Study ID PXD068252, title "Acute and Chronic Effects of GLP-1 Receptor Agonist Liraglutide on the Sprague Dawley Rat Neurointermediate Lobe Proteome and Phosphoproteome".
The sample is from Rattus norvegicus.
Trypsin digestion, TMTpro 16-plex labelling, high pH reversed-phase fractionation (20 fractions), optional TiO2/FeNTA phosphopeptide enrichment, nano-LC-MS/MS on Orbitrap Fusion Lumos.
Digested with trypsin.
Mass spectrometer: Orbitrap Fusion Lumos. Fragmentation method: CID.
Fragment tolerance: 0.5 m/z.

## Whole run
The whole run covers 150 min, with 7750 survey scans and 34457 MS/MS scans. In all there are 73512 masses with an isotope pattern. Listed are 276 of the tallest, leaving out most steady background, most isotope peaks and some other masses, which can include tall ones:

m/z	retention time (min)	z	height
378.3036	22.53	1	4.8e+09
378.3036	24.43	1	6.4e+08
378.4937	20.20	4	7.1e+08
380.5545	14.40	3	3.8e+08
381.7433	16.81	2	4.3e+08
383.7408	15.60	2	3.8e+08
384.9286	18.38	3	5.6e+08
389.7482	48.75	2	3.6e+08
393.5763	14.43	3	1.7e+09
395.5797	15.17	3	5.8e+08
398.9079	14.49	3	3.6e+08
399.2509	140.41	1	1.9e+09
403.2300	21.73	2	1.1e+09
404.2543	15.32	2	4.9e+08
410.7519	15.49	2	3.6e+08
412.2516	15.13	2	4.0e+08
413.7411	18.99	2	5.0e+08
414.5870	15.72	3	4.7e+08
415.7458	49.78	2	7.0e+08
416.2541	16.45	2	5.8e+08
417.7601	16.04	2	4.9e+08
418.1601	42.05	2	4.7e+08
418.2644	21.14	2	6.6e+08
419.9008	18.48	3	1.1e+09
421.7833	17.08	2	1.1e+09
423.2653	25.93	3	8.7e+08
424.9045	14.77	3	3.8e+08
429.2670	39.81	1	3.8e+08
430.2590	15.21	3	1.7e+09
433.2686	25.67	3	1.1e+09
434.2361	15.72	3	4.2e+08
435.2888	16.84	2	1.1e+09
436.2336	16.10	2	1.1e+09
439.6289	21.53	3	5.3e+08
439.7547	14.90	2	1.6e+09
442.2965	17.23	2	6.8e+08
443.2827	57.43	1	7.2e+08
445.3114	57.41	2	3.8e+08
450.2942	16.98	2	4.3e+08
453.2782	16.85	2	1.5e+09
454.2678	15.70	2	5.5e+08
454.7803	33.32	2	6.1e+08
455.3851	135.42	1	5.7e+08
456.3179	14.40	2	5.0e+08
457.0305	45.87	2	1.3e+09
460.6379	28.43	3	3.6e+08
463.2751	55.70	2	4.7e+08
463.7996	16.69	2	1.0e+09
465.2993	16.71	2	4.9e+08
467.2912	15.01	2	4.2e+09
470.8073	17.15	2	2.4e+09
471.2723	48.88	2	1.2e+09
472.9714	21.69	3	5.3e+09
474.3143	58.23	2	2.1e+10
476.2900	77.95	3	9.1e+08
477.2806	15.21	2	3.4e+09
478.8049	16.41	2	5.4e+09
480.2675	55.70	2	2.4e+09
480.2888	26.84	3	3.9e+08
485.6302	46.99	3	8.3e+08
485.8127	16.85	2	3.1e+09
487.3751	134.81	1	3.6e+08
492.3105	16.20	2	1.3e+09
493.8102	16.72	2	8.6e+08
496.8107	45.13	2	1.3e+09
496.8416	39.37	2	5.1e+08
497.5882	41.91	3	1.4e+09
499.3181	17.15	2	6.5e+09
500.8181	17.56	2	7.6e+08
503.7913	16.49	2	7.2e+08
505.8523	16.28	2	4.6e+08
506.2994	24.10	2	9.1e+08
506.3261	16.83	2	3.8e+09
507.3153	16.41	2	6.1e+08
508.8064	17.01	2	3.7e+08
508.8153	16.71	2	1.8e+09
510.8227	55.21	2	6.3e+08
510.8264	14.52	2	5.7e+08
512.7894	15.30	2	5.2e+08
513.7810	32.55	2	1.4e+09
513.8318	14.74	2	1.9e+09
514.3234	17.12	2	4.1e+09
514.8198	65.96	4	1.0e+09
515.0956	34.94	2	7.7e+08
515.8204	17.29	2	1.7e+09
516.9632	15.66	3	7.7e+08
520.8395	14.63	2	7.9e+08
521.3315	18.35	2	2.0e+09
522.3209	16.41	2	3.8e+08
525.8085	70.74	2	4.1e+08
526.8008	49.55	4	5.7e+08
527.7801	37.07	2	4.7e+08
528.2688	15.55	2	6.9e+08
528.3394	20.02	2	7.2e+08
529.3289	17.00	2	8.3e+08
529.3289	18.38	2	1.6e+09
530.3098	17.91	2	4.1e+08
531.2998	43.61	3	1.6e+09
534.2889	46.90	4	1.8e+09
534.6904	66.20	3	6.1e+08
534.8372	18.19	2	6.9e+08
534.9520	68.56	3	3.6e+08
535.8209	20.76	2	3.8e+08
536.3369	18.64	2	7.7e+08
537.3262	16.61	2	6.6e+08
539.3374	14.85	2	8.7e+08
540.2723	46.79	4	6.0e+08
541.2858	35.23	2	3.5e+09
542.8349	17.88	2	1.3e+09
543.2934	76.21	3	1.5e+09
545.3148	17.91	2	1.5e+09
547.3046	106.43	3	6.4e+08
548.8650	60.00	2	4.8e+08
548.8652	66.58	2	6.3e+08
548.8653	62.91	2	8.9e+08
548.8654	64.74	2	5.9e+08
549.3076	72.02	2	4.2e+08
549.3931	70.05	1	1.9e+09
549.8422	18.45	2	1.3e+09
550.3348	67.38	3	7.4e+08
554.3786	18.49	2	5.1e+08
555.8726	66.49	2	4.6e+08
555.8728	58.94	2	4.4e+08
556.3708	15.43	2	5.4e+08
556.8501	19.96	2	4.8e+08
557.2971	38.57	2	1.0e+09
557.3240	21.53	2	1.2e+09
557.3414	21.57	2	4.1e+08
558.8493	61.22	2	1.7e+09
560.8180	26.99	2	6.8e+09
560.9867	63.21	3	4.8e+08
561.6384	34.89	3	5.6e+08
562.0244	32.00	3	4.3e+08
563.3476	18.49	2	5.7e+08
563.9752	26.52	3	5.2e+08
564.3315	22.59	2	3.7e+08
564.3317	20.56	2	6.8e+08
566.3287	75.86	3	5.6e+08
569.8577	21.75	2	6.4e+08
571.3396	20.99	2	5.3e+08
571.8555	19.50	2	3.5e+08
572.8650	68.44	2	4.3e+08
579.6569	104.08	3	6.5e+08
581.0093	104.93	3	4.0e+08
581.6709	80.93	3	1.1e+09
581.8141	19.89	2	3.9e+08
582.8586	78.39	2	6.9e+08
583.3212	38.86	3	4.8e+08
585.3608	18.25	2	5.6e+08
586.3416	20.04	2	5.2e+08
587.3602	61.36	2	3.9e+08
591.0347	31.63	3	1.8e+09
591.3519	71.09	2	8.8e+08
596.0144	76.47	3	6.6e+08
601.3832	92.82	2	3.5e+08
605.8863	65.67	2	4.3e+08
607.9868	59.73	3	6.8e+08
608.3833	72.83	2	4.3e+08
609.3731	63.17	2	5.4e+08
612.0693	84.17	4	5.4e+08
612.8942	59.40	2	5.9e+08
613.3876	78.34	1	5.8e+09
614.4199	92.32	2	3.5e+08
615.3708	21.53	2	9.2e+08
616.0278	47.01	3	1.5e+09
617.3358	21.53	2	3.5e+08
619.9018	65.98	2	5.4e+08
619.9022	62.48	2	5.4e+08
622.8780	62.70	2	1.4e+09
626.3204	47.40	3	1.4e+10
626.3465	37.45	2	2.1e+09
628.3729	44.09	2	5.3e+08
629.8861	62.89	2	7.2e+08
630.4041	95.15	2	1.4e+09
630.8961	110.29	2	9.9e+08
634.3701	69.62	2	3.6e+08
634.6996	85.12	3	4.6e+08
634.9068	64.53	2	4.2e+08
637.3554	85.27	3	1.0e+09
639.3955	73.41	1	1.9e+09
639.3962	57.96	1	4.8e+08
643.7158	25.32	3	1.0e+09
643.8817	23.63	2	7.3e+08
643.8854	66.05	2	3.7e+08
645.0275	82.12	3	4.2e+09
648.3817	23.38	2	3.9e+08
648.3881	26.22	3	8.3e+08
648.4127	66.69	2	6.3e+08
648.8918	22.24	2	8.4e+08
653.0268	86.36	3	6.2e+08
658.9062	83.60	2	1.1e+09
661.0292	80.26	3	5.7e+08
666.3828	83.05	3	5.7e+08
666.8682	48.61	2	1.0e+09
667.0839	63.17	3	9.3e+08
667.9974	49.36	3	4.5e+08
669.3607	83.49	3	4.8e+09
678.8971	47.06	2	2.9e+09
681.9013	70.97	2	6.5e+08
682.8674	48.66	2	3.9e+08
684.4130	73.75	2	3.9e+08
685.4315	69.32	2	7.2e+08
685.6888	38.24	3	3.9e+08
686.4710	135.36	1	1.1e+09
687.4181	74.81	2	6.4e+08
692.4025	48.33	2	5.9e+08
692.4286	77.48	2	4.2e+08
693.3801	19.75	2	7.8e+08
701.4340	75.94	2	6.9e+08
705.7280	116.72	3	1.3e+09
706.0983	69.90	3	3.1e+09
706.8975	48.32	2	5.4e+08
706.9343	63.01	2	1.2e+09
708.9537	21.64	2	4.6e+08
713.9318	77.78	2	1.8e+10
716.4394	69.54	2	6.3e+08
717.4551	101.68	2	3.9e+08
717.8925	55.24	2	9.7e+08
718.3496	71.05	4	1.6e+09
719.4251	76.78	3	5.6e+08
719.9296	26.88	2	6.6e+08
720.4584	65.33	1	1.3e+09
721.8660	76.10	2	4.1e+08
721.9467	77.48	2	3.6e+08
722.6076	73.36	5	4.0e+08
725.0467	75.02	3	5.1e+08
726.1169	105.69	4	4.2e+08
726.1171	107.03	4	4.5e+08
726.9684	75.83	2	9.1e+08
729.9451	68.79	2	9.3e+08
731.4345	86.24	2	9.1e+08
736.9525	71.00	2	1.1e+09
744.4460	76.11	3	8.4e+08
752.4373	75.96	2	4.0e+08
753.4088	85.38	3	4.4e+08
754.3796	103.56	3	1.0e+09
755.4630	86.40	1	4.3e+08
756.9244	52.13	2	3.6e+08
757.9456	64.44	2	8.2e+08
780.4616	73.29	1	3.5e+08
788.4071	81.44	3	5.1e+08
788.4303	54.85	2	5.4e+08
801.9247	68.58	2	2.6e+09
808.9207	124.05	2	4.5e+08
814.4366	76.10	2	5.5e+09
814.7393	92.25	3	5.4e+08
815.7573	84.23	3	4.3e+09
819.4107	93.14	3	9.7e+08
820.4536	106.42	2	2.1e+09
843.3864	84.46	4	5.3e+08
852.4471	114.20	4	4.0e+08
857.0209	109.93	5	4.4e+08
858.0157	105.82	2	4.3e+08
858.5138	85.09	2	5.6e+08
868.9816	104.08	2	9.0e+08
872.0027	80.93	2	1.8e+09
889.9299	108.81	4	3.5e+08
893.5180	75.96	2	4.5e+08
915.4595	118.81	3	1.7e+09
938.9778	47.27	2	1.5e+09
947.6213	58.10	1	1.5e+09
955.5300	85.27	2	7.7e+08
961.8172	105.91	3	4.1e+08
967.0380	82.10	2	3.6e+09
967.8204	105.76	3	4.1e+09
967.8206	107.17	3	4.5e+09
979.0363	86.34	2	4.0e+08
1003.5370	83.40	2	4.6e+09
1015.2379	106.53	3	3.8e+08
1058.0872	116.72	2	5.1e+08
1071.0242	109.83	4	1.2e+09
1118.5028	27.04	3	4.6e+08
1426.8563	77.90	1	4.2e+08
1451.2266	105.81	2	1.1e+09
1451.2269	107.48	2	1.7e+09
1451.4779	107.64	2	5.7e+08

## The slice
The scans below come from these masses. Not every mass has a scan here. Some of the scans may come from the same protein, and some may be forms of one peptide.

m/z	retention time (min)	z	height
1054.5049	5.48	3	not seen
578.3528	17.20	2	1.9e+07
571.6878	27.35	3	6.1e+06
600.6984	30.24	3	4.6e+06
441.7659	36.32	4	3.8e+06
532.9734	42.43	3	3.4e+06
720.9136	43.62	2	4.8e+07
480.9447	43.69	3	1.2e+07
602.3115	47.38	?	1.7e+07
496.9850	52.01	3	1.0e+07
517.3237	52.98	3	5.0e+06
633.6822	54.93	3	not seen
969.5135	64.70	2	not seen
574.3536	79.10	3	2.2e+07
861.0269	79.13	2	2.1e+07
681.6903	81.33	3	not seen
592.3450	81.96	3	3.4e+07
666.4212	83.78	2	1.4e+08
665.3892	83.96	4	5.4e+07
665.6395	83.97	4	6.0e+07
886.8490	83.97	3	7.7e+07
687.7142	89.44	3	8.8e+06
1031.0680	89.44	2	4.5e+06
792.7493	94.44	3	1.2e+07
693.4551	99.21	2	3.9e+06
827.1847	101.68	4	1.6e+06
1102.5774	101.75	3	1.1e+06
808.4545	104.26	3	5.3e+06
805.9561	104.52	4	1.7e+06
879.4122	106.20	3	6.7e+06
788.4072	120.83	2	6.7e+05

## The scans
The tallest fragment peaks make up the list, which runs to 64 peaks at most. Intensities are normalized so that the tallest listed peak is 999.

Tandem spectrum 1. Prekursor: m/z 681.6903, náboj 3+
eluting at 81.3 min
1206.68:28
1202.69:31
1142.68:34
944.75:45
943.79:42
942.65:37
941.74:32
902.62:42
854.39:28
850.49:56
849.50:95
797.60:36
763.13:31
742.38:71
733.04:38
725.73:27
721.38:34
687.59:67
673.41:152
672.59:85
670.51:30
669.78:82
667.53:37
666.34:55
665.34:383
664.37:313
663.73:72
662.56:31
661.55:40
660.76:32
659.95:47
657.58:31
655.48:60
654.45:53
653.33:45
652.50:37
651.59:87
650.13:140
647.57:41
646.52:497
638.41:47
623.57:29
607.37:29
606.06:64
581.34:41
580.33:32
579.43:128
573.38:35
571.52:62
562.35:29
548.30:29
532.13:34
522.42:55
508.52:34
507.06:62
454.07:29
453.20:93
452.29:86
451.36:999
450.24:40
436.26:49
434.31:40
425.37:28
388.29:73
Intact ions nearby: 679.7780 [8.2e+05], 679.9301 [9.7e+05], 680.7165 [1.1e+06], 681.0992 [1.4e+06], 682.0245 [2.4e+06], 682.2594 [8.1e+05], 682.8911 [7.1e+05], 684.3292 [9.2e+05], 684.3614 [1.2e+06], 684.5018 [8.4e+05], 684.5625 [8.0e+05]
Fragment annotation:
  451.36 y1 +K[TMTpro]
  579.43 y2 +Q
  742.38 y3 +Y
  902.62 y4 +C[Carbamidomethyl]
  721.38 b4
  849.50 b5 +Q
  651.59 b8++ +YEC[Carbamidomethyl]
  434.31 y1-NH3
  452.29 y1 isotope
  580.33 y2 isotope
  850.49 b5 isotope
Best candidate: [TMTpro]-IMTAQYEC[Carbamidomethyl]YQK[TMTpro] (99%)
Source protein: Calcitonin gene-related peptide type 1 receptor (Calcrl, Q63118)

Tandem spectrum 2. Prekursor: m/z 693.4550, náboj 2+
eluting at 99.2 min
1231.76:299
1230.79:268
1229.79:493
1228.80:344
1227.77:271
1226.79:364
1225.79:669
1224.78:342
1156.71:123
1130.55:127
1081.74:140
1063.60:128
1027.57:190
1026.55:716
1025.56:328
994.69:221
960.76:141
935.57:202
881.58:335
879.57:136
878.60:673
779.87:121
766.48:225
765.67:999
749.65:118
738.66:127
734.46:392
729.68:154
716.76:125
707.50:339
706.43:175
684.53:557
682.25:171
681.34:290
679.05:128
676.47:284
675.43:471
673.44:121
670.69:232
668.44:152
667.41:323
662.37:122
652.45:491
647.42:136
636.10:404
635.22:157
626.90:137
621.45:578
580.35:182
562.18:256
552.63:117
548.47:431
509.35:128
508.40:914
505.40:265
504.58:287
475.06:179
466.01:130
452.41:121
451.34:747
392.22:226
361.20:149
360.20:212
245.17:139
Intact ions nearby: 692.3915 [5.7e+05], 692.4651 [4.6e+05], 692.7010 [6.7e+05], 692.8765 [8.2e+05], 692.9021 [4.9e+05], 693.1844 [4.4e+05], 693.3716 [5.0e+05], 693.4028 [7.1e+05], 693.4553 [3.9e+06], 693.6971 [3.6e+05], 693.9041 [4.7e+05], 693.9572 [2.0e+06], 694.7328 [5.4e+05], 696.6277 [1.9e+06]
Fragment annotation:
  451.34 y1 +K[TMTpro]
  508.40 y2 +G
  621.45 y3 +L
  734.46 y4 +L
  881.58 y5 +F
  994.69 y6 +L
  392.22 b1 +[TMTpro]-S
  505.40 b2 +L
  652.45 b3 +F
  878.60 b5 +LL
  935.57 b6 +G
  684.53 prec-H2O++
  452.41 y1 isotope
  509.35 y2 isotope
  879.57 b5 isotope
Best candidate: [TMTpro]-SLFLLGK[TMTpro] (98%)
Source protein: BBSome complex member BBS4 (Bbs4, A0A8I6AHB5)

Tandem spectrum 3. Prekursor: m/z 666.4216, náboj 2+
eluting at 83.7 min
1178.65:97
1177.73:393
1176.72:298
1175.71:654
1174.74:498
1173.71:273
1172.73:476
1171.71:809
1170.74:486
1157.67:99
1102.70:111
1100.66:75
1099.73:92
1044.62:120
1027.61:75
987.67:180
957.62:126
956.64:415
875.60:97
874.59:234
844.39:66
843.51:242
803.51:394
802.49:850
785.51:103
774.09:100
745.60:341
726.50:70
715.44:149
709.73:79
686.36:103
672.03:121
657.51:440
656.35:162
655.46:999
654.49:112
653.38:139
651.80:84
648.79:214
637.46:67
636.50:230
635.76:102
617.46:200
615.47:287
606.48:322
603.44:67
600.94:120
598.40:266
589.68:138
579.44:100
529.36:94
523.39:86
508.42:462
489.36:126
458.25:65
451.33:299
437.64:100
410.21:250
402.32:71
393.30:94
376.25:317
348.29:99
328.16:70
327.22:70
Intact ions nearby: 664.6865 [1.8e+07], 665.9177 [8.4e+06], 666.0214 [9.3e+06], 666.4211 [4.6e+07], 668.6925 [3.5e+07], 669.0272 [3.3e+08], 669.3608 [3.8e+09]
Fragment annotation:
  458.25 y4
  529.36 y5 +A
  715.44 y7 +SV
  843.51 y8 +Q
  956.64 y9 +L
  376.25 b1 +[TMTpro]-A
  489.36 b2 +L
  617.46 b3 +Q
  874.59 b6 +SVA
  987.67 b7 +L
  1044.62 b8 +G
  1157.67 b9 +L
  327.22 y3-H2O
  686.36 b4-H2O
  785.51 b5-H2O
  1027.61 b8-NH3
  348.29 a1
  657.51 prec-H2O++
  844.39 y8 isotope
  875.60 b6 isotope
  957.62 y9 isotope
Best candidate: [TMTpro]-ALQSVALGLR (99%)
Source protein: IQ motif containing GTPase activating protein 1 (Iqgap1, A0A8I6AJK7)

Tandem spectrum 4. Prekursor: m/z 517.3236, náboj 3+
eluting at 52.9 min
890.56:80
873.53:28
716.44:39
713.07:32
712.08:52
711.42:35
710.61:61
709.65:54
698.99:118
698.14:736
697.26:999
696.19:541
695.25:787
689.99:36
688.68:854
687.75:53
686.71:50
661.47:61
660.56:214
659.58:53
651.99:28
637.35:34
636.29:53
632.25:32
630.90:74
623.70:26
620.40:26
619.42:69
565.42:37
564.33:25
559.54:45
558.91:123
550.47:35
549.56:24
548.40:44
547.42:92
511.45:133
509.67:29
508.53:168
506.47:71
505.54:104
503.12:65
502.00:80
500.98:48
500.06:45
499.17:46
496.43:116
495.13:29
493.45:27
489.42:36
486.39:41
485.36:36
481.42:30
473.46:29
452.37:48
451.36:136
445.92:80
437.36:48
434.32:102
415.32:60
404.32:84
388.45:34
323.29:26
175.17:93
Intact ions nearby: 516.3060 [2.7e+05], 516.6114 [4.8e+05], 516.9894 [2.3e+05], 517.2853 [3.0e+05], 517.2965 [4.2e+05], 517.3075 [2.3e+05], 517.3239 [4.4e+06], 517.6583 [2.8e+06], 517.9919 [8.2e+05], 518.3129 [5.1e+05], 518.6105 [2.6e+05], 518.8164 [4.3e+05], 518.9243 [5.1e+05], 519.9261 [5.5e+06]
Fragment annotation:
  175.17 y1 +R
  890.56 y5
  445.92 y5++
  558.91 y7++ +LL
  434.32 b1 +[TMTpro]-E
  547.42 b2 +L
  660.56 b3 +L
  688.68 b7++
  511.45 prec-H2O+++
  548.40 b2 isotope
  661.47 b3 isotope
Best candidate: [TMTpro]-ELLPAK[TMTpro]DR (95%)
Source protein: a variant or close relative of Fibrinogen alpha chain (Fga, P06399)

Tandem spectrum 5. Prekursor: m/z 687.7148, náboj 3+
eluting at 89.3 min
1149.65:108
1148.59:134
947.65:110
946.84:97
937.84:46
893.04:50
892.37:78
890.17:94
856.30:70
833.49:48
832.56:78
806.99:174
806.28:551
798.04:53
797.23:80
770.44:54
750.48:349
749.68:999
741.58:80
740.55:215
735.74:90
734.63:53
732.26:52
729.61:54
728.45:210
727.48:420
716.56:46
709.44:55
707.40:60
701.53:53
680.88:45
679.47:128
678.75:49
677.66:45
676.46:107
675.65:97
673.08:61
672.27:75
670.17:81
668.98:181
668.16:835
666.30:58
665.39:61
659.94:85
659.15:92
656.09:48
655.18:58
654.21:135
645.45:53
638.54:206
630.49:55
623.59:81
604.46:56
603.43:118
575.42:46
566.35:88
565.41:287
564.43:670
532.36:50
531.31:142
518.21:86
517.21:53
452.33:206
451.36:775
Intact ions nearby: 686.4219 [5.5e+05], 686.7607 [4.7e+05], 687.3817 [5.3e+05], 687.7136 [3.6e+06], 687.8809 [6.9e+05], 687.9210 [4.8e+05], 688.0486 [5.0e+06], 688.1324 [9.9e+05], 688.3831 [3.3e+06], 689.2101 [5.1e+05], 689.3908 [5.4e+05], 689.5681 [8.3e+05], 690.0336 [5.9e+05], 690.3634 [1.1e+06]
Fragment annotation:
  451.36 y1 +K[TMTpro]
  564.43 y2 +L
  727.48 y3 +Y
  679.47 y8++
  603.43 b3 +[TMTpro]-GLQ
  832.56 b5 +TQ
  1148.59 b8 +NSD
  668.16 b9++ +W
  749.68 b10++ +Y
  806.28 b11++ +L
  709.44 y3-H2O
  740.55 b10-H2O++
  575.42 a3
  676.46 a4
  452.33 y1 isotope
  565.41 y2 isotope
  604.46 b3 isotope
  728.45 y3 isotope
  833.49 b5 isotope
  1149.65 b8 isotope
Best candidate: [TMTpro]-GLQTQNSDWYLK[TMTpro] (99%)
Source protein: IQ motif containing GTPase activating protein 1 (Iqgap1, A0A8I6AJK7)

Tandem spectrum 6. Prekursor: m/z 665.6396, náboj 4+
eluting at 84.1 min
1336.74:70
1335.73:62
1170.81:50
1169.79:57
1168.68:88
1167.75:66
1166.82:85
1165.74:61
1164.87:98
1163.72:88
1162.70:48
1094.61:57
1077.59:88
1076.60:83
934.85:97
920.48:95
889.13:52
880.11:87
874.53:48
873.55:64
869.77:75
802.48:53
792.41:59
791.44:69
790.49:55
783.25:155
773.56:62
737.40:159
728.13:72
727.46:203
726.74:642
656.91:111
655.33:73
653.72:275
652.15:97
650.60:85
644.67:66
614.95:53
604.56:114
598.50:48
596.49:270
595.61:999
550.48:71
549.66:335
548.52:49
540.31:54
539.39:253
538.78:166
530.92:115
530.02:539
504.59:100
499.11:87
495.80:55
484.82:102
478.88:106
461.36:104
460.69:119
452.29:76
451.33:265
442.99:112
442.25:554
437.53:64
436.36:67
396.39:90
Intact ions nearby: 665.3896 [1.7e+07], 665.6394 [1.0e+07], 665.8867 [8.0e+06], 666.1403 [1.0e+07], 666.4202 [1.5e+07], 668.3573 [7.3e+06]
Fragment annotation:
  451.33 y1 +K[TMTpro]
  442.25 y2++ +K[TMTpro]
  499.11 y3++ +L
  549.66 y4++ +T
  726.74 y7++ +QPE
  484.82 y7+++
  783.25 y8++ +L
  934.85 y11++ +ESS
  436.36 b1 +[TMTpro]-M
  791.44 b4 +QQV
  396.39 b4++
  920.48 b5 +E
  1094.61 b7 +SS
  604.56 b8++ +L
  1335.73 b9 +Q
  1076.60 b7-H2O
  538.78 b7-H2O++
  595.61 b8-H2O++
  452.29 y1 isotope
Best candidate: [TMTpro]-MQQVESSLQPETLK[TMTpro]K[TMTpro] isolated at M+1 (99%)
Source protein: Serine protease inhibitor A3K (Serpina3k, P05545) (or a close relative)

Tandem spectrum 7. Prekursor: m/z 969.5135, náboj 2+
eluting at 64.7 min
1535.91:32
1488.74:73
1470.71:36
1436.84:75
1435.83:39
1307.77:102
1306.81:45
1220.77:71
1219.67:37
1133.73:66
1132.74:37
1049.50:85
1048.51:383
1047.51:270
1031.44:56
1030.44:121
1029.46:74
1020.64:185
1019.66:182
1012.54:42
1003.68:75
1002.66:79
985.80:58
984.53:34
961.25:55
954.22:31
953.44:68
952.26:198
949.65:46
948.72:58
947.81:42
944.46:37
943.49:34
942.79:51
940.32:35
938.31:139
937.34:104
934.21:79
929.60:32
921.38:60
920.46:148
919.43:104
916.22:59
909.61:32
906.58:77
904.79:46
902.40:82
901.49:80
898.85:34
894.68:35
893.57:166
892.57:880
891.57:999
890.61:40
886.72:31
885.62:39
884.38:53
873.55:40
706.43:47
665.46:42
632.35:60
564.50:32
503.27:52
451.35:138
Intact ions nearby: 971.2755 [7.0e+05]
Fragment annotation:
  451.35 y1 +K[TMTpro]
  564.50 y2 +L
  665.46 y3 +T
  891.57 y5 +PE
  1019.66 y6 +Q
  1132.74 y7 +L
  1219.67 y8 +S
  1306.81 y9 +S
  1435.83 y10 +E
  503.27 b4
  632.35 b5 +E
  919.43 b8 +SSL
  1047.51 b9 +Q
  873.55 y5-H2O
  1002.66 y6-NH3
  901.49 b8-H2O
  902.40 b8-NH3
  1029.46 b9-H2O
  1030.44 b9-NH3
  1470.71 b13-NH3
  1031.44 b9-NH3 isotope
Best candidate: M[Oxidation]QQVESSLQPETLK[TMTpro] (99%)
Source protein: Serine protease inhibitor A3K (Serpina3k, P05545) (or a close relative)

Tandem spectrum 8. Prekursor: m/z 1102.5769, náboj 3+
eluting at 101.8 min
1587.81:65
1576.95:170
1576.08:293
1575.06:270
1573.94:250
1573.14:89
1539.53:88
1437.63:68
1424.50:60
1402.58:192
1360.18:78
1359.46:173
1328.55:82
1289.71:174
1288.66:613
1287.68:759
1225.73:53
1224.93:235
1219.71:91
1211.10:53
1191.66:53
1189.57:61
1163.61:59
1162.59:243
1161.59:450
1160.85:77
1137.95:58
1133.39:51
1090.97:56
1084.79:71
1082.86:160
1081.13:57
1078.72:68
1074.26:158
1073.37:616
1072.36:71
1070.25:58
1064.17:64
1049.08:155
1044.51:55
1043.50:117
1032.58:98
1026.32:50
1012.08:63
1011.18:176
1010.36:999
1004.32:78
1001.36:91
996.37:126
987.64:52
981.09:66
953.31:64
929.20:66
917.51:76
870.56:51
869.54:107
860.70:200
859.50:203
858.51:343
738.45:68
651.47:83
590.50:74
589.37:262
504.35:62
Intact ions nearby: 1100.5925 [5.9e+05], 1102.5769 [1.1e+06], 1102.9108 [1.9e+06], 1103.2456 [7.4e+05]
Fragment annotation:
  589.37 y5
  858.51 y8 +PGD
  1043.50 y11 +GGA
  1287.68 y13 +PF
  917.51 y15++ +LK[TMTpro]
  996.37 y17++ +SA
  1073.37 y19++ +PG
  1328.55 y23++
  504.35 b2 +[TMTpro]-QA
  651.47 b3 +F
  738.45 b4 +S
  869.54 b5 +M
  1032.58 b6 +Y
  1161.59 b7 +E
  1402.58 b10 +PGS
  1010.36 b13++ +ALK[TMTpro]
  1160.85 b16++ +PFG
  1224.93 b18++ +GA
  1359.46 b21++ +PGD
  1064.17 y19-H2O++
  1001.36 b13-H2O++
  590.50 y5 isotope
  859.50 y8 isotope
  870.56 b5 isotope
  1044.51 y11 isotope
  1162.59 b7 isotope
  1288.66 y13 isotope
Best candidate: [TMTpro]-QAFSMYEPGSALK[TMTpro]PFGGAPGDELATR (99%)
Source protein: ARF GTPase-activating protein GIT1 (Git1, Q9Z272)

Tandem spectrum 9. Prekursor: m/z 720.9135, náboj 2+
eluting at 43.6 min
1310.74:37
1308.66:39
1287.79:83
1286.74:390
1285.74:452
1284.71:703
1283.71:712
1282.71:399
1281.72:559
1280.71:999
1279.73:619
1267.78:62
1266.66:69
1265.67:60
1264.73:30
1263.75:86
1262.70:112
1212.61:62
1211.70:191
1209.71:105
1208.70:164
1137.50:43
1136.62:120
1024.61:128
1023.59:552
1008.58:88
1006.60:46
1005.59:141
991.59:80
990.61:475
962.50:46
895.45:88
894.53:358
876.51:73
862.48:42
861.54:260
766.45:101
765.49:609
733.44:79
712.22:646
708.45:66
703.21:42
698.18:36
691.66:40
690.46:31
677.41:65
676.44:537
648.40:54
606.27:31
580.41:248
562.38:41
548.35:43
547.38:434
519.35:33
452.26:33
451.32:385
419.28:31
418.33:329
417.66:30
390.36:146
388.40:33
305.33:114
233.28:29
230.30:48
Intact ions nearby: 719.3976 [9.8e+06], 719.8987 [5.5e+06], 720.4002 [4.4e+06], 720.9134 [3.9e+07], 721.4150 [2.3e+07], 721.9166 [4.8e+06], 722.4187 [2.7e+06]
Fragment annotation:
  451.32 y1 +K[TMTpro]
  580.41 y2 +E
  708.45 y3 +Q
  765.49 y4 +G
  894.53 y5 +E
  1023.59 y6 +E
  418.33 b1 +[TMTpro]-L
  547.38 b2 +E
  676.44 b3 +E
  733.44 b4 +G
  861.54 b5 +Q
  990.61 b6 +E
  562.38 y2-H2O
  690.46 y3-H2O
  876.51 y5-H2O
  1005.59 y6-H2O
  390.36 a1
  519.35 a2
  648.40 a3
  962.50 a6
  712.22 prec-H2O++
  419.28 b1 isotope
  452.26 y1 isotope
  548.35 b2 isotope
  677.41 b3 isotope
  766.45 y4 isotope
  862.48 b5 isotope
  895.45 y5 isotope
  991.59 b6 isotope
  1024.61 y6 isotope
Best candidate: [TMTpro]-LEEGQEK[TMTpro] (99%)
Source protein: Perilipin (Plin3, A0A8I6A147)

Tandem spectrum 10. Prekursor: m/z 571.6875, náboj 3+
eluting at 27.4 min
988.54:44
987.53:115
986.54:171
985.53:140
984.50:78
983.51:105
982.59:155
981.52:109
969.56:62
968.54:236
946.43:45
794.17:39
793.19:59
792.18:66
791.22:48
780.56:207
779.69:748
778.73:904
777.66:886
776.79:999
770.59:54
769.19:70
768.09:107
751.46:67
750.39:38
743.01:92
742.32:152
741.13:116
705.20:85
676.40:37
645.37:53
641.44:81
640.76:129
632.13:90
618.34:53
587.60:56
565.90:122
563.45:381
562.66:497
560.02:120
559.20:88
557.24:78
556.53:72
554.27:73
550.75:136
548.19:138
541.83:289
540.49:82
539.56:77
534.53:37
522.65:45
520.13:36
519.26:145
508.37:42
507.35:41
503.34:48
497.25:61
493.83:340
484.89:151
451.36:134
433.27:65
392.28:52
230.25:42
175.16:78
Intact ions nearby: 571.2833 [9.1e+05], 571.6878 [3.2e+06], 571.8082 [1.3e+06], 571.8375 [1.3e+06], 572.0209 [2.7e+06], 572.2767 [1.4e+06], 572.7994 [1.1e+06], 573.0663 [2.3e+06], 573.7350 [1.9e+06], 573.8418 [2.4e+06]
Fragment annotation:
  451.36 y1 +K[TMTpro]
  519.26 y4++ +PGK[TMTpro]
  548.19 y5++ +G
  640.76 y7++ +EG
  676.40 b4
  632.13 b7++ or y7-H2O++
  565.90 prec-H2O+++
Best candidate: [TMTpro]-QEGGPGK[TMTpro]K[TMTpro] (65%); or something unlisted (35%)
Source protein: Kinectin 1 (Ktn1, A0A8I6A4W2), if the peptide is right

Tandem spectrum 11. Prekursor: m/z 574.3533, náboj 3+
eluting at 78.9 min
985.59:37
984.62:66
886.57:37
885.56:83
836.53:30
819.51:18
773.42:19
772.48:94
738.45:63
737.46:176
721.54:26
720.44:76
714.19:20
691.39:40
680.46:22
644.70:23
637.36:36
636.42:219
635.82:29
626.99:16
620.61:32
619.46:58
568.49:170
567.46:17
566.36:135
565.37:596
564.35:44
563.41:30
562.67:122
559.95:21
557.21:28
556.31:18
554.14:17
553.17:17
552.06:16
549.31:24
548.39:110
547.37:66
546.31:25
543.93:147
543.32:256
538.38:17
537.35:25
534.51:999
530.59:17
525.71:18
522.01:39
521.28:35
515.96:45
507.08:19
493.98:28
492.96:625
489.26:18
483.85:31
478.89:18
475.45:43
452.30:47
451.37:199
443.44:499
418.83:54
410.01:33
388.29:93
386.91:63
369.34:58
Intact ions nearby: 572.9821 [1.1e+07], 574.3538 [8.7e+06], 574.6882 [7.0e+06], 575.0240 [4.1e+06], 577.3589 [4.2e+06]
Fragment annotation:
  451.37 y1 +K[TMTpro]
  565.37 y2 +N
  636.42 y3 +A
  737.46 y4 +T
  836.53 y5 +V
  418.83 y5++
  475.45 y6++ +I
  772.48 b4
  885.56 b5 +I
  443.44 b5++
  984.62 b6 +V
  492.96 b6++
  543.32 b7++ +T
  548.39 y2-NH3
  720.44 y4-NH3
  534.51 b7-H2O++
  568.49 prec-H2O+++
  452.30 y1 isotope
  549.31 y2-NH3 isotope
  566.36 y2 isotope
  637.36 y3 isotope
  721.54 y4-NH3 isotope
  738.45 y4 isotope
  773.42 b4 isotope
  886.57 b5 isotope
  985.59 b6 isotope
Best candidate: [TMTpro]-LEPQIVTANK[TMTpro] (99%)
Source protein: Perilipin (Plin3, A0A8I6A147)

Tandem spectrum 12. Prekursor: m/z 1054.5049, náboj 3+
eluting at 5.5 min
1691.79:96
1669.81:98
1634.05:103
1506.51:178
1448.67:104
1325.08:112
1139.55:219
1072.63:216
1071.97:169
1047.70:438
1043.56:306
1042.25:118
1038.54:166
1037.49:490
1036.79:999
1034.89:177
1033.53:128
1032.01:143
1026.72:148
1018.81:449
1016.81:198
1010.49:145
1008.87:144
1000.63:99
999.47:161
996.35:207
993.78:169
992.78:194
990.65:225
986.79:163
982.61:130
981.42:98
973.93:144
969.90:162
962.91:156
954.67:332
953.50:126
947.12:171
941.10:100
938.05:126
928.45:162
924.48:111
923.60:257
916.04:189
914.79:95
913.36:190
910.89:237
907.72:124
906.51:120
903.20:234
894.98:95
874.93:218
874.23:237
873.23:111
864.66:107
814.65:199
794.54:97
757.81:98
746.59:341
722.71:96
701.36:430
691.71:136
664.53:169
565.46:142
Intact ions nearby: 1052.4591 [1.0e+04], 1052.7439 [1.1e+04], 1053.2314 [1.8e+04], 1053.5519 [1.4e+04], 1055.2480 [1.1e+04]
Fragment annotation: none
Best candidate: none found

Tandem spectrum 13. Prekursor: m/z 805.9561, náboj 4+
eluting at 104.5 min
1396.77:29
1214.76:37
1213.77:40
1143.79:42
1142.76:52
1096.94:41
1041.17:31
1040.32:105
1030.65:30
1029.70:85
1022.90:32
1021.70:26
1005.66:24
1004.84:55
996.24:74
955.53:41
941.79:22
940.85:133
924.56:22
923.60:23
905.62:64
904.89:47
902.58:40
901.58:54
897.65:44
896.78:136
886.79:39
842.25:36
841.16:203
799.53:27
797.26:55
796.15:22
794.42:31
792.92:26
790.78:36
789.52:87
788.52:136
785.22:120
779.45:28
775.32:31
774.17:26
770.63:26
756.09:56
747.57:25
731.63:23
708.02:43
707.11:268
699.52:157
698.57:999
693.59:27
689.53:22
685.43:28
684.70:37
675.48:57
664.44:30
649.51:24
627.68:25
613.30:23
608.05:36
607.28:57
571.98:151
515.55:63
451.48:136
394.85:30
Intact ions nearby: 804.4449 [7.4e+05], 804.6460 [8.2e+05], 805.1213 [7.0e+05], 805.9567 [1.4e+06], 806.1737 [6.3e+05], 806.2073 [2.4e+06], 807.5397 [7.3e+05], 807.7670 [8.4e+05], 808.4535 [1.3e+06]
Fragment annotation:
  693.59 y3 +ELK[TMTpro]
  698.57 y9++
  841.16 y12++ +GLD
  940.85 y14++ +AQ
  1040.32 y16++ +AQ
  788.52 b4
  901.58 b5 +L
  1029.70 b6 +Q
  1142.76 b7 +L
  571.98 b7++
  1213.77 b8 +A
  707.11 b10++ +QA
  799.53 b12++ +QG
  451.48 y1 or b5++
  789.52 b4 isotope
  902.58 b5 isotope
  1030.65 b6 isotope
  1143.79 b7 isotope
  1214.76 b8 isotope
Best candidate: [TMTpro]-QLEILQLAQAQGLDPPSHHFELK[TMTpro] (99%)
Source protein: Coiled-coil and C2 domain-containing protein 1B (Cc2d1b, Q5FVK6)

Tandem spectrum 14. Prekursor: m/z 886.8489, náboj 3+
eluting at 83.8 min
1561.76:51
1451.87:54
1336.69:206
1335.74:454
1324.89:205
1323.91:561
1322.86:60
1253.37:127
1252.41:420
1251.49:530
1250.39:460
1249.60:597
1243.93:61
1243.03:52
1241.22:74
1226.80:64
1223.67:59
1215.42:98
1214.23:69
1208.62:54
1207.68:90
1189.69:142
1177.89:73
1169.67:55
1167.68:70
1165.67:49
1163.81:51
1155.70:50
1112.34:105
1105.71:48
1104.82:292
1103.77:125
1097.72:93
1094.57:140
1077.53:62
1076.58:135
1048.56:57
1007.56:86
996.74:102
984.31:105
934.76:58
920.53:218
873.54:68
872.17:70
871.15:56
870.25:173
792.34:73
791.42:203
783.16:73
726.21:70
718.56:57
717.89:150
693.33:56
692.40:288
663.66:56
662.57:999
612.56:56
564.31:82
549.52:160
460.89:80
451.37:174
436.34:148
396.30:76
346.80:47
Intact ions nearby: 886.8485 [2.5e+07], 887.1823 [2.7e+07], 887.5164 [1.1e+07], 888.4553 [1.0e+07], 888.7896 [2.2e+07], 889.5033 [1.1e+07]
Fragment annotation:
  451.37 y1 +K[TMTpro]
  996.74 y3 +LK[TMTpro]
  1097.72 y4 +T
  549.52 y4++
  1226.80 y5 +E
  1323.91 y6 +P
  662.57 y6++
  1451.87 y7 +Q
  783.16 y8++ +L
  870.25 y10++ +SS
  934.76 y11++ +E
  984.31 y12++ +V
  1112.34 y14++ +QQ
  436.34 b1 +[TMTpro]-M
  564.31 b2 +Q
  692.40 b3 +Q
  791.42 b4 +V
  920.53 b5 +E
  460.89 b5++
  1007.56 b6 +S
  1094.57 b7 +S
  1207.68 b8 +L
  1335.74 b9 +Q
  1561.76 b11 +PE
  1104.82 b14++ +TLK[TMTpro]
  1076.58 b7-H2O
  1189.69 b8-H2O
  693.33 b3 isotope
  792.34 b4 isotope
  1208.62 b8 isotope
  1324.89 y6 isotope
  1336.69 b9 isotope
Best candidate: [TMTpro]-MQQVESSLQPETLK[TMTpro]K[TMTpro] (99%)
Source protein: Serine protease inhibitor A3K (Serpina3k, P05545) (or a close relative)

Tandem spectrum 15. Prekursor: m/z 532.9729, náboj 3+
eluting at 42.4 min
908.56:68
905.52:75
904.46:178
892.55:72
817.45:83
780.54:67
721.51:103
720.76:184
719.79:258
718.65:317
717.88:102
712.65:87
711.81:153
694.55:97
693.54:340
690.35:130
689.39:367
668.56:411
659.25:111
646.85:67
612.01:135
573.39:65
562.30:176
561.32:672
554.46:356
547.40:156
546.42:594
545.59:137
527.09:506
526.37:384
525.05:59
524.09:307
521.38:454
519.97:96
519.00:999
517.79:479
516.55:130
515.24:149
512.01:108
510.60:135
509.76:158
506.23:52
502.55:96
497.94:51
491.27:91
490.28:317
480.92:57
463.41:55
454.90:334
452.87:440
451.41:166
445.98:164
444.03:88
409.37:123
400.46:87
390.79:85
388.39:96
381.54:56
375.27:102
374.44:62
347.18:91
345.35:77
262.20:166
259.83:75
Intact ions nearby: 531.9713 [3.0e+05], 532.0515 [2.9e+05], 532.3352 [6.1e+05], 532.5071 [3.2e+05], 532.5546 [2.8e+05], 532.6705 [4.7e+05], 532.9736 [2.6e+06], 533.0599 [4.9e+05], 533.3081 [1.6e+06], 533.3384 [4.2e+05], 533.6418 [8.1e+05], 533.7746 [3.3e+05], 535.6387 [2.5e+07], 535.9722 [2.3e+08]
Fragment annotation:
  262.20 y2 +SR
  375.27 y3 +L
  490.28 y4 +D
  561.32 y5 +A
  689.39 y6 +Q
  345.35 y6++
  817.45 y7 +Q
  409.37 y7++
  904.46 y8 +S
  452.87 y8++
  526.37 y9++ +F
  546.42 b2 +K[TMTpro]I
  693.54 b3 +F
  347.18 b3++
  780.54 b4 +S
  390.79 b4++
  908.56 b5 +Q
  454.90 b5++
  519.00 b6++ +Q
  554.46 b7++ +A
  612.01 b8++ +D
  668.56 b9++ +L
  711.81 b10++ +S
  445.98 b5-H2O++
  527.09 prec-H2O+++
  491.27 y4 isotope
  547.40 b2 isotope
  562.30 y5 isotope
  690.35 y6 isotope
  694.55 b3 isotope
  905.52 y8 isotope
Best candidate: K[TMTpro]IFSQQADLSR (95%)
Source protein: Serine protease inhibitor A3K (Serpina3k, P05545)

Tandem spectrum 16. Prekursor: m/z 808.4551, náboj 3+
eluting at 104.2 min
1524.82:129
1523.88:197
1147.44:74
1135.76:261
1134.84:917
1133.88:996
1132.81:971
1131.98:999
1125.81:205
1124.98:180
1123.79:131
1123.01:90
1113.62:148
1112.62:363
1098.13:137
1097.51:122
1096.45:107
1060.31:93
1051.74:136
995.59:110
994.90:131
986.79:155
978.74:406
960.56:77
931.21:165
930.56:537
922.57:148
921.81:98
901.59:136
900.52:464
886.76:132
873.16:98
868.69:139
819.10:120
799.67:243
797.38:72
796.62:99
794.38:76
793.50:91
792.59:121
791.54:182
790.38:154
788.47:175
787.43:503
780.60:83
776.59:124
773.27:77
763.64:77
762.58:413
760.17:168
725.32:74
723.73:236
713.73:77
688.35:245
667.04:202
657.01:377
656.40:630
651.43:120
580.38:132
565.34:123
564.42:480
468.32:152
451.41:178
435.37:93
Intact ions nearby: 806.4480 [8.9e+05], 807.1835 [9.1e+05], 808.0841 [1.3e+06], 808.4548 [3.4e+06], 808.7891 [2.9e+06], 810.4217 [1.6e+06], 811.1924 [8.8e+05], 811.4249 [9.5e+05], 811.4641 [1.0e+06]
Fragment annotation:
  435.37 y3 +LFR
  564.42 y4 +E
  656.40 y8++
  713.73 y9++ +D
  1523.88 y10 +P
  762.58 y10++
  819.10 y11++ +L
  868.69 y12++ +V
  978.74 y14++ +GY
  468.32 b1 +[TMTpro]-Y
  688.35 b3 +GY
  787.43 b4 +V
  900.52 b5 +L
  1112.62 b7 +PD
  657.01 b9++ +VT
  873.16 b10++ +K[TMTpro]
  930.56 b11++ +D
  1051.74 b13++ +EL
  565.34 y4 isotope
  788.47 b4 isotope
  901.59 b5 isotope
  1113.62 b7 isotope
  1524.82 y10 isotope
Best candidate: [TMTpro]-YGYVLPDVTK[TMTpro]DELFR (99%)
Source protein: Large ribosomal subunit protein uL15m (Mrpl15, A6JFJ5)

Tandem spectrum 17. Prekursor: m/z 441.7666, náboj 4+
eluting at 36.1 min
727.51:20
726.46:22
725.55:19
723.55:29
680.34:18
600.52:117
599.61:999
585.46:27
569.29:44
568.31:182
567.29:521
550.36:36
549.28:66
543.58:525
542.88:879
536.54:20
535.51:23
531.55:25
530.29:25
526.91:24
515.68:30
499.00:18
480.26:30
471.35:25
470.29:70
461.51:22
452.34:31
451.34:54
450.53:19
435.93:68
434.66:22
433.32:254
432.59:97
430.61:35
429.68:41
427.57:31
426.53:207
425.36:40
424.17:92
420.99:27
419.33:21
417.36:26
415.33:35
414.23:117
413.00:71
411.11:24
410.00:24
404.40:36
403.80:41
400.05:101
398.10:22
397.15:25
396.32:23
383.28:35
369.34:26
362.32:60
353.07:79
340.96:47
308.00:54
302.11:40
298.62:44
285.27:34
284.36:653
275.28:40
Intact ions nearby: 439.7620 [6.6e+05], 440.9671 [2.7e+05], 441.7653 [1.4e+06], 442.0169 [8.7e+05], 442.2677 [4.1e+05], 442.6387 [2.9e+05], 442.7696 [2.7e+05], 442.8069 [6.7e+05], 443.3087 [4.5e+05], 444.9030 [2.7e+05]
Fragment annotation:
  383.28 y3 +AHR
  470.29 y4 +S
  567.29 y5 +P
  284.36 y5++
  680.34 y6 +L
  542.88 b4++
  599.61 b5++ +L
  471.35 y4 isotope
  568.31 y5 isotope
Best candidate: [TMTpro]-K[TMTpro]SPYLPSAHR (99%)
Source protein: Tubulin gamma-1 chain (Tubg1, P83888)

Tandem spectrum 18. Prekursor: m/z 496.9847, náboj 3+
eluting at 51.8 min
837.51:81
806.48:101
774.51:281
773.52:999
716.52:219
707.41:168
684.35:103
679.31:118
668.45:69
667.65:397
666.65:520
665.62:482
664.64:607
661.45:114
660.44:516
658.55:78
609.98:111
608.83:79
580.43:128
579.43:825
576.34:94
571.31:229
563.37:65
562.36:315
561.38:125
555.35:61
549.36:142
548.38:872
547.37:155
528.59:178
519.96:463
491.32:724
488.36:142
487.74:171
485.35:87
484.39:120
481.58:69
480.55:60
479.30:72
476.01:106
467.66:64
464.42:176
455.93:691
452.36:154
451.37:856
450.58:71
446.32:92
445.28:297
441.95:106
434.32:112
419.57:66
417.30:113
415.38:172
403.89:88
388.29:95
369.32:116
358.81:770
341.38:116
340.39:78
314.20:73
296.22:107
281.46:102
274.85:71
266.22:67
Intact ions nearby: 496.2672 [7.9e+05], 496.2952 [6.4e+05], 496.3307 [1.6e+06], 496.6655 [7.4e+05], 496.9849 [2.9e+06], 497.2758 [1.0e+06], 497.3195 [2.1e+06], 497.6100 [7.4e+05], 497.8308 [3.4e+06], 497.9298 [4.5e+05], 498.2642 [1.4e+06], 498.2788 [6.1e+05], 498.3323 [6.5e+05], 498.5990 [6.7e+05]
Fragment annotation:
  451.37 y1 +K[TMTpro]
  579.43 y2 +Q
  716.52 y3 +H
  358.81 y3++
  415.38 y4++ +I
  528.59 y6++ +LI
  434.32 b1 +[TMTpro]-E
  547.37 b2 +L
  660.44 b3 +I
  773.52 b4 +I
  455.93 b5++ +H
  519.96 b6++ +Q
  561.38 y2-H2O
  491.32 prec-H2O+++
  452.36 y1 isotope
  580.43 y2 isotope
  661.45 b3 isotope
  774.51 b4 isotope
Best candidate: [TMTpro]-ELIIHQK[TMTpro] (80%); or [TMTpro]-ELLLHQK[TMTpro] (15%)
The I/L forms fit the peaks equally well.
Source protein: Plasma kallikrein (Klkb1, P14272)

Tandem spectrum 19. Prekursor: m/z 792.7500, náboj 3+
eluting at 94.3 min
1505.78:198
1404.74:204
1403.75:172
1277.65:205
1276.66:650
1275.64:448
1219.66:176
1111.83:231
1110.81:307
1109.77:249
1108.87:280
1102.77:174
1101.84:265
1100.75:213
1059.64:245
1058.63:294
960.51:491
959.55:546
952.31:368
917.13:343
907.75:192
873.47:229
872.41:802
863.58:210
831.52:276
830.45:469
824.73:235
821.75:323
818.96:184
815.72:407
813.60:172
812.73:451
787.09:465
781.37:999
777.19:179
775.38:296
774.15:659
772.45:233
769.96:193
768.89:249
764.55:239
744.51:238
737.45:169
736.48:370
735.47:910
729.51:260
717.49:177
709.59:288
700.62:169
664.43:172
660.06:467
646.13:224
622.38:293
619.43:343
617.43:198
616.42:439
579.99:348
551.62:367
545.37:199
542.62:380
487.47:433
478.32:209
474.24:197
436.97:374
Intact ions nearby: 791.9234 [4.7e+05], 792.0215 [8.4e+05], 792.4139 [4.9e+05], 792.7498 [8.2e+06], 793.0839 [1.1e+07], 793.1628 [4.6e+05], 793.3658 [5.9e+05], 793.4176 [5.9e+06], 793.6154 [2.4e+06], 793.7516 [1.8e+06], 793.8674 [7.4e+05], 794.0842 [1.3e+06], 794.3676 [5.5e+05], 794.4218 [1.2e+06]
Fragment annotation:
  474.24 y3 +WLR
  545.37 y4 +A
  616.42 y5 +A
  729.51 y6 +I
  830.45 y7 +T
  959.55 y8 +E
  1058.63 y9 +V
  1275.64 y11 +GC[Carbamidomethyl]
  1403.75 y12 +Q
  821.75 y14++ +HT
  619.43 y16+++ +TI
  622.38 b3 +[TMTpro]-EST
  735.47 b4 +I
  872.41 b5 +H
  436.97 b5++
  487.47 b6++ +T
  551.62 b7++ +Q
  579.99 b8++ +G
  660.06 b9++ +C[Carbamidomethyl]
  709.59 b10++ +V
  774.15 b11++ +E
  824.73 b12++ +T
  952.31 b15++ +IAA
  1101.84 b17++ +WL
  717.49 b4-H2O
  787.09 prec-H2O+++
  617.43 y5 isotope
  736.48 b4 isotope
  831.52 y7 isotope
  873.47 b5 isotope
  1059.64 y9 isotope
Best candidate: [TMTpro]-ESTIHTQGC[Carbamidomethyl]VETIAAWLR (99%)
Source protein: CD63 antigen (Cd63, P28648)

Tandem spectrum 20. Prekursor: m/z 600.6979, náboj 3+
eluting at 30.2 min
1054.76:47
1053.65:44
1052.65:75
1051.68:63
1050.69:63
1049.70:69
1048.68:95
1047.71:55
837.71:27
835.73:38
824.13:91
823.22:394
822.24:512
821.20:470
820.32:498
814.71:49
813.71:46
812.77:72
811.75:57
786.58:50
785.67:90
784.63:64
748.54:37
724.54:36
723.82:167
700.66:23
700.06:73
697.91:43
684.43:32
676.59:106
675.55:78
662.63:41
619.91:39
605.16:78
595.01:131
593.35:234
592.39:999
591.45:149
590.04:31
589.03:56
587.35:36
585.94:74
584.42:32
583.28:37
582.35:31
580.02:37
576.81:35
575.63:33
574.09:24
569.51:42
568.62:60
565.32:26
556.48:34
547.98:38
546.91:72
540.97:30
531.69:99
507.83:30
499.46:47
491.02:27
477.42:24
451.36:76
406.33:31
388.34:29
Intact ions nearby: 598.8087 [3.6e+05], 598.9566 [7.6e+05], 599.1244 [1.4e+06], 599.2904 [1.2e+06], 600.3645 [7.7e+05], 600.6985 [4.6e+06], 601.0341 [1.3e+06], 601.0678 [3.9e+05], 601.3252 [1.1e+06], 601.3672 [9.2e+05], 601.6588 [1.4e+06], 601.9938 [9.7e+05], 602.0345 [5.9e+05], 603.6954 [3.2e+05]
Fragment annotation:
  451.36 y1 +K[TMTpro]
  406.33 b1 +[TMTpro]-T
  477.42 b2 +A
  592.39 b3 +D
  595.01 prec-H2O+++
  593.35 b3 isotope
Best candidate: [TMTpro]-TADPNNK[TMTpro]K[TMTpro] (80%); or something unlisted (20%)
Source protein: Sodium channel protein type 9 subunit alpha (Scn9a, O08562), if the peptide is right

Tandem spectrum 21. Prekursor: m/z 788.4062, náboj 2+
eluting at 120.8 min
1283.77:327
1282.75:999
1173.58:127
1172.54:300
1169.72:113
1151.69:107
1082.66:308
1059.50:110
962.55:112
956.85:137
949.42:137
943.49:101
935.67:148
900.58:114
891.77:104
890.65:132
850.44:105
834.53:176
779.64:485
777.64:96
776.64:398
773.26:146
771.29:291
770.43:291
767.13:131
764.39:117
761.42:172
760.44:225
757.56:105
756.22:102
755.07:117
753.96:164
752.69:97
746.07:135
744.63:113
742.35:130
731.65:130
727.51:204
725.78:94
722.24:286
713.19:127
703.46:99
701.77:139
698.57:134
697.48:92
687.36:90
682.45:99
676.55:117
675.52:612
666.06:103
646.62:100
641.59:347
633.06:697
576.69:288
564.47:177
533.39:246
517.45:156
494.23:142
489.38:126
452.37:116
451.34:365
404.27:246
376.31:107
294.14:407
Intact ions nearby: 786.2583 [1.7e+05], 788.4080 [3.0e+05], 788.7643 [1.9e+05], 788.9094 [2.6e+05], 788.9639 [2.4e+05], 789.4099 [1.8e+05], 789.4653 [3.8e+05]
Fragment annotation:
  294.14 y2 +C[Carbamidomethyl]D
  494.23 y4 +SI
  742.35 y6 +TF
  1059.50 y9 +GPY
  1172.54 y10 +L
  404.27 b1 +[TMTpro]-V
  517.45 b2 +L
  834.53 b5 +GPY
  935.67 b6 +T
  1082.66 b7 +F
  1169.72 b8 +S
  1282.75 b9 +I
  1151.69 b8-H2O
  376.31 a1
  489.38 a2
  779.64 prec-H2O++
  1173.58 y10 isotope
  1283.77 b9 isotope
Best candidate: [TMTpro]-VLGPYTFSIC[Carbamidomethyl]D (99%)
Source protein: Ubiquitin-like modifier-activating enzyme 1 (Uba1, Q5U300)

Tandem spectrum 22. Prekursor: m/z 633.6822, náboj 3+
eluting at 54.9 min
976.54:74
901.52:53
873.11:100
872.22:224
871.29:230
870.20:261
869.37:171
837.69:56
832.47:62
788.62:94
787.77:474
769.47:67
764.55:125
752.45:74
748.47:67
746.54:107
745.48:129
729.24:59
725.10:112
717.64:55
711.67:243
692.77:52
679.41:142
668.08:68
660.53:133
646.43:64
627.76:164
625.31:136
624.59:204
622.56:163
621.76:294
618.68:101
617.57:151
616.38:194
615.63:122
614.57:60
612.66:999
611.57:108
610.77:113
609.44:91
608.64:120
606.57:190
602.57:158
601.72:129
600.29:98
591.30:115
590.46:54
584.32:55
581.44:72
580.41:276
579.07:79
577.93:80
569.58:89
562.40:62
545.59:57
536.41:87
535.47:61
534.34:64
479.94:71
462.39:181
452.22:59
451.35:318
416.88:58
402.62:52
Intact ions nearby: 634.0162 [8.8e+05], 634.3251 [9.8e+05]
Fragment annotation:
  451.35 y1 +K[TMTpro]
  580.41 y2 +E
  679.41 y3 +V
  577.93 y8++
  646.43 y9++ +H
  748.47 y11++ +FG
  745.48 b4
  832.47 b5 +S
  416.88 b5++
  976.54 b7 +SG
  610.77 b9++ +PM[Oxidation]
  660.53 b10++ +V
  725.10 b11++ +E
  562.40 y2-H2O
  590.46 b3-H2O
  901.52 b6-H2O
  627.76 prec-H2O+++
  452.22 y1 isotope
  581.44 y2 isotope
Best candidate: [TMTpro]-VFGHSSGPM[Oxidation]VEK[TMTpro] (99%)
Source protein: FUN14 domain-containing protein 1 (Fundc1, Q5BJS4)

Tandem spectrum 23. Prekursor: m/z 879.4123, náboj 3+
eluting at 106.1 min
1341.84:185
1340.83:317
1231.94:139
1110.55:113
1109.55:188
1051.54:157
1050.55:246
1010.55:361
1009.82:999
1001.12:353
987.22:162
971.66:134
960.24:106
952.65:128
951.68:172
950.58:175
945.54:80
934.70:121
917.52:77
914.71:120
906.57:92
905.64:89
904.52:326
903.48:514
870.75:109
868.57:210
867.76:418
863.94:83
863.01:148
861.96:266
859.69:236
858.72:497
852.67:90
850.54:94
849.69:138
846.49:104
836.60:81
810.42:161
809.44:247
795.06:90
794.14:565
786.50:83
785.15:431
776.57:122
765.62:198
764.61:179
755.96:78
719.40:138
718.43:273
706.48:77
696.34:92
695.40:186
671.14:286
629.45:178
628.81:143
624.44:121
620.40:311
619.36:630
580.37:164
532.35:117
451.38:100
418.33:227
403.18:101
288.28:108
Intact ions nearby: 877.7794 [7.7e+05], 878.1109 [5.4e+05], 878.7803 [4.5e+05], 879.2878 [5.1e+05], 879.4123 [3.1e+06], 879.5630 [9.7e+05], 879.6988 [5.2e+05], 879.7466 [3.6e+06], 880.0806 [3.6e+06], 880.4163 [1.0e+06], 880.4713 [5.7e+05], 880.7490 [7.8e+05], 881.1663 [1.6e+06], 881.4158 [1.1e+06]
Fragment annotation:
  288.28 y2 +LR
  403.18 y3 +D
  532.35 y4 +E
  619.36 y5 +S
  718.43 y6 +V
  846.49 y7 +Q
  903.48 y8 +G
  1050.55 y9 +F
  764.61 y13++
  914.71 y16++ +ANN[Deamidated]
  971.66 y17++ +N
  695.40 b4
  809.44 b5 +N
  1109.55 b8 +ANN[Deamidated]
  794.14 b12++
  867.76 b13++ +F
  960.24 b15++ +GQ
  1009.82 b16++ +V
  785.15 b12-H2O++
  858.72 b13-H2O++
  624.44 b3 or y11-H2O++
  620.40 y5 isotope
  696.34 b4 isotope
  719.40 y6 isotope
  810.42 b5 isotope
  904.52 y8 isotope
  1051.54 y9 isotope
  1110.55 b8 isotope
Best candidate: [TMTpro]-GDFANANN[Deamidated]FDNTFGQVSEDLR (40%); or [TMTpro]-GDFANAN[Deamidated]NFDNTFGQVSEDLR (35%); or [TMTpro]-GDFAN[Deamidated]ANNFDNTFGQVSEDLR (20%)
The doubt is over which residue is modified.
Source protein: Fibrinogen alpha chain (Fga, P06399)

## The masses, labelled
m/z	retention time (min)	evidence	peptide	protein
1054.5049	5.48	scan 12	no label	-
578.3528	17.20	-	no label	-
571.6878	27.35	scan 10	[TMTpro]-QEGGPGK[TMTpro]K[TMTpro] (uncertain)	Ktn1, if the peptide is right
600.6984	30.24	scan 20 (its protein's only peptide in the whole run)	[TMTpro]-TADPNNK[TMTpro]K[TMTpro] (uncertain)	Scn9a, if the peptide is right (rests on one peptide)
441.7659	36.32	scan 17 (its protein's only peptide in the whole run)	[TMTpro]-K[TMTpro]SPYLPSAHR	Tubg1 (rests on one peptide)
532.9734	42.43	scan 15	K[TMTpro]IFSQQADLSR	Serpina3k
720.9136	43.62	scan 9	[TMTpro]-LEEGQEK[TMTpro]	Plin3
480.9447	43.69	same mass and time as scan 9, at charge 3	[TMTpro]-LEEGQEK[TMTpro]	Plin3
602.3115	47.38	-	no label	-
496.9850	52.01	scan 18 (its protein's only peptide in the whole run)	[TMTpro]-ELIIHQK[TMTpro] (I or L uncertain)	Klkb1 (rests on one peptide)
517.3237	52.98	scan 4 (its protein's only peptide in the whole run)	[TMTpro]-ELLPAK[TMTpro]DR	a variant or close relative of Fga (rests on one peptide)
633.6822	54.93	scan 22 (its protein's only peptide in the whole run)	[TMTpro]-VFGHSSGPM[Oxidation]VEK[TMTpro]	Fundc1 (rests on one peptide)
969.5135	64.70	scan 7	M[Oxidation]QQVESSLQPETLK[TMTpro]	Serpina3k (or a close relative)
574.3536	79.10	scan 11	[TMTpro]-LEPQIVTANK[TMTpro]	Plin3
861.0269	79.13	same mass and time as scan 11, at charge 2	[TMTpro]-LEPQIVTANK[TMTpro]	Plin3
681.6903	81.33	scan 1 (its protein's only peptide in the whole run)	[TMTpro]-IMTAQYEC[Carbamidomethyl]YQK[TMTpro]	Calcrl (rests on one peptide)
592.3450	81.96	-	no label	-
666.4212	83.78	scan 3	[TMTpro]-ALQSVALGLR	Iqgap1
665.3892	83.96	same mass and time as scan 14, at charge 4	[TMTpro]-MQQVESSLQPETLK[TMTpro]K[TMTpro]	Serpina3k (or a close relative)
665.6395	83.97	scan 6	[TMTpro]-MQQVESSLQPETLK[TMTpro]K[TMTpro] isolated at M+1	Serpina3k (or a close relative)
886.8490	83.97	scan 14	[TMTpro]-MQQVESSLQPETLK[TMTpro]K[TMTpro]	Serpina3k (or a close relative)
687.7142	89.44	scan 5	[TMTpro]-GLQTQNSDWYLK[TMTpro]	Iqgap1
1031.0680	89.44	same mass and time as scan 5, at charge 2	[TMTpro]-GLQTQNSDWYLK[TMTpro]	Iqgap1
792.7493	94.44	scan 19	[TMTpro]-ESTIHTQGC[Carbamidomethyl]VETIAAWLR	Cd63
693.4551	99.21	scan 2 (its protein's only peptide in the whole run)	[TMTpro]-SLFLLGK[TMTpro]	Bbs4 (rests on one peptide)
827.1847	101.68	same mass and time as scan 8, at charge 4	[TMTpro]-QAFSMYEPGSALK[TMTpro]PFGGAPGDELATR	Git1
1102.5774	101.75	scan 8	[TMTpro]-QAFSMYEPGSALK[TMTpro]PFGGAPGDELATR	Git1
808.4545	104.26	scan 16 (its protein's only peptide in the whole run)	[TMTpro]-YGYVLPDVTK[TMTpro]DELFR	Mrpl15 (rests on one peptide)
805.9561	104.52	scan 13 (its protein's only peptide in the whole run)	[TMTpro]-QLEILQLAQAQGLDPPSHHFELK[TMTpro]	Cc2d1b (rests on one peptide)
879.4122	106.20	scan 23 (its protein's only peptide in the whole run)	[TMTpro]-GDFANANN[Deamidated]FDNTFGQVSEDLR (site uncertain)	Fga (rests on one peptide)
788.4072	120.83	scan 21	[TMTpro]-VLGPYTFSIC[Carbamidomethyl]D	Uba1

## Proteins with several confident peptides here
- Scans 3 and 5: 2 peptides of IQ motif containing GTPase activating protein 1 (Iqgap1, A0A8I6AJK7). These scans cover residues 446-467 of its 1776 residues.
- Scans 4 and 23: 2 peptides of Fibrinogen alpha chain (Fga, P06399) or of its close relatives.
- Scans 6, 7, 14 and 15: 3 peptides of Serine protease inhibitor A3K (Serpina3k, P05545). These scans cover residues 280-294 and 331-341 of its 416 residues. 2 of the peptides could also come from a close relative.
- Scans 9 and 11: 2 peptides of Perilipin (Plin3, A0A8I6A147). These scans cover residues 91-100 and 300-306 of its 443 residues.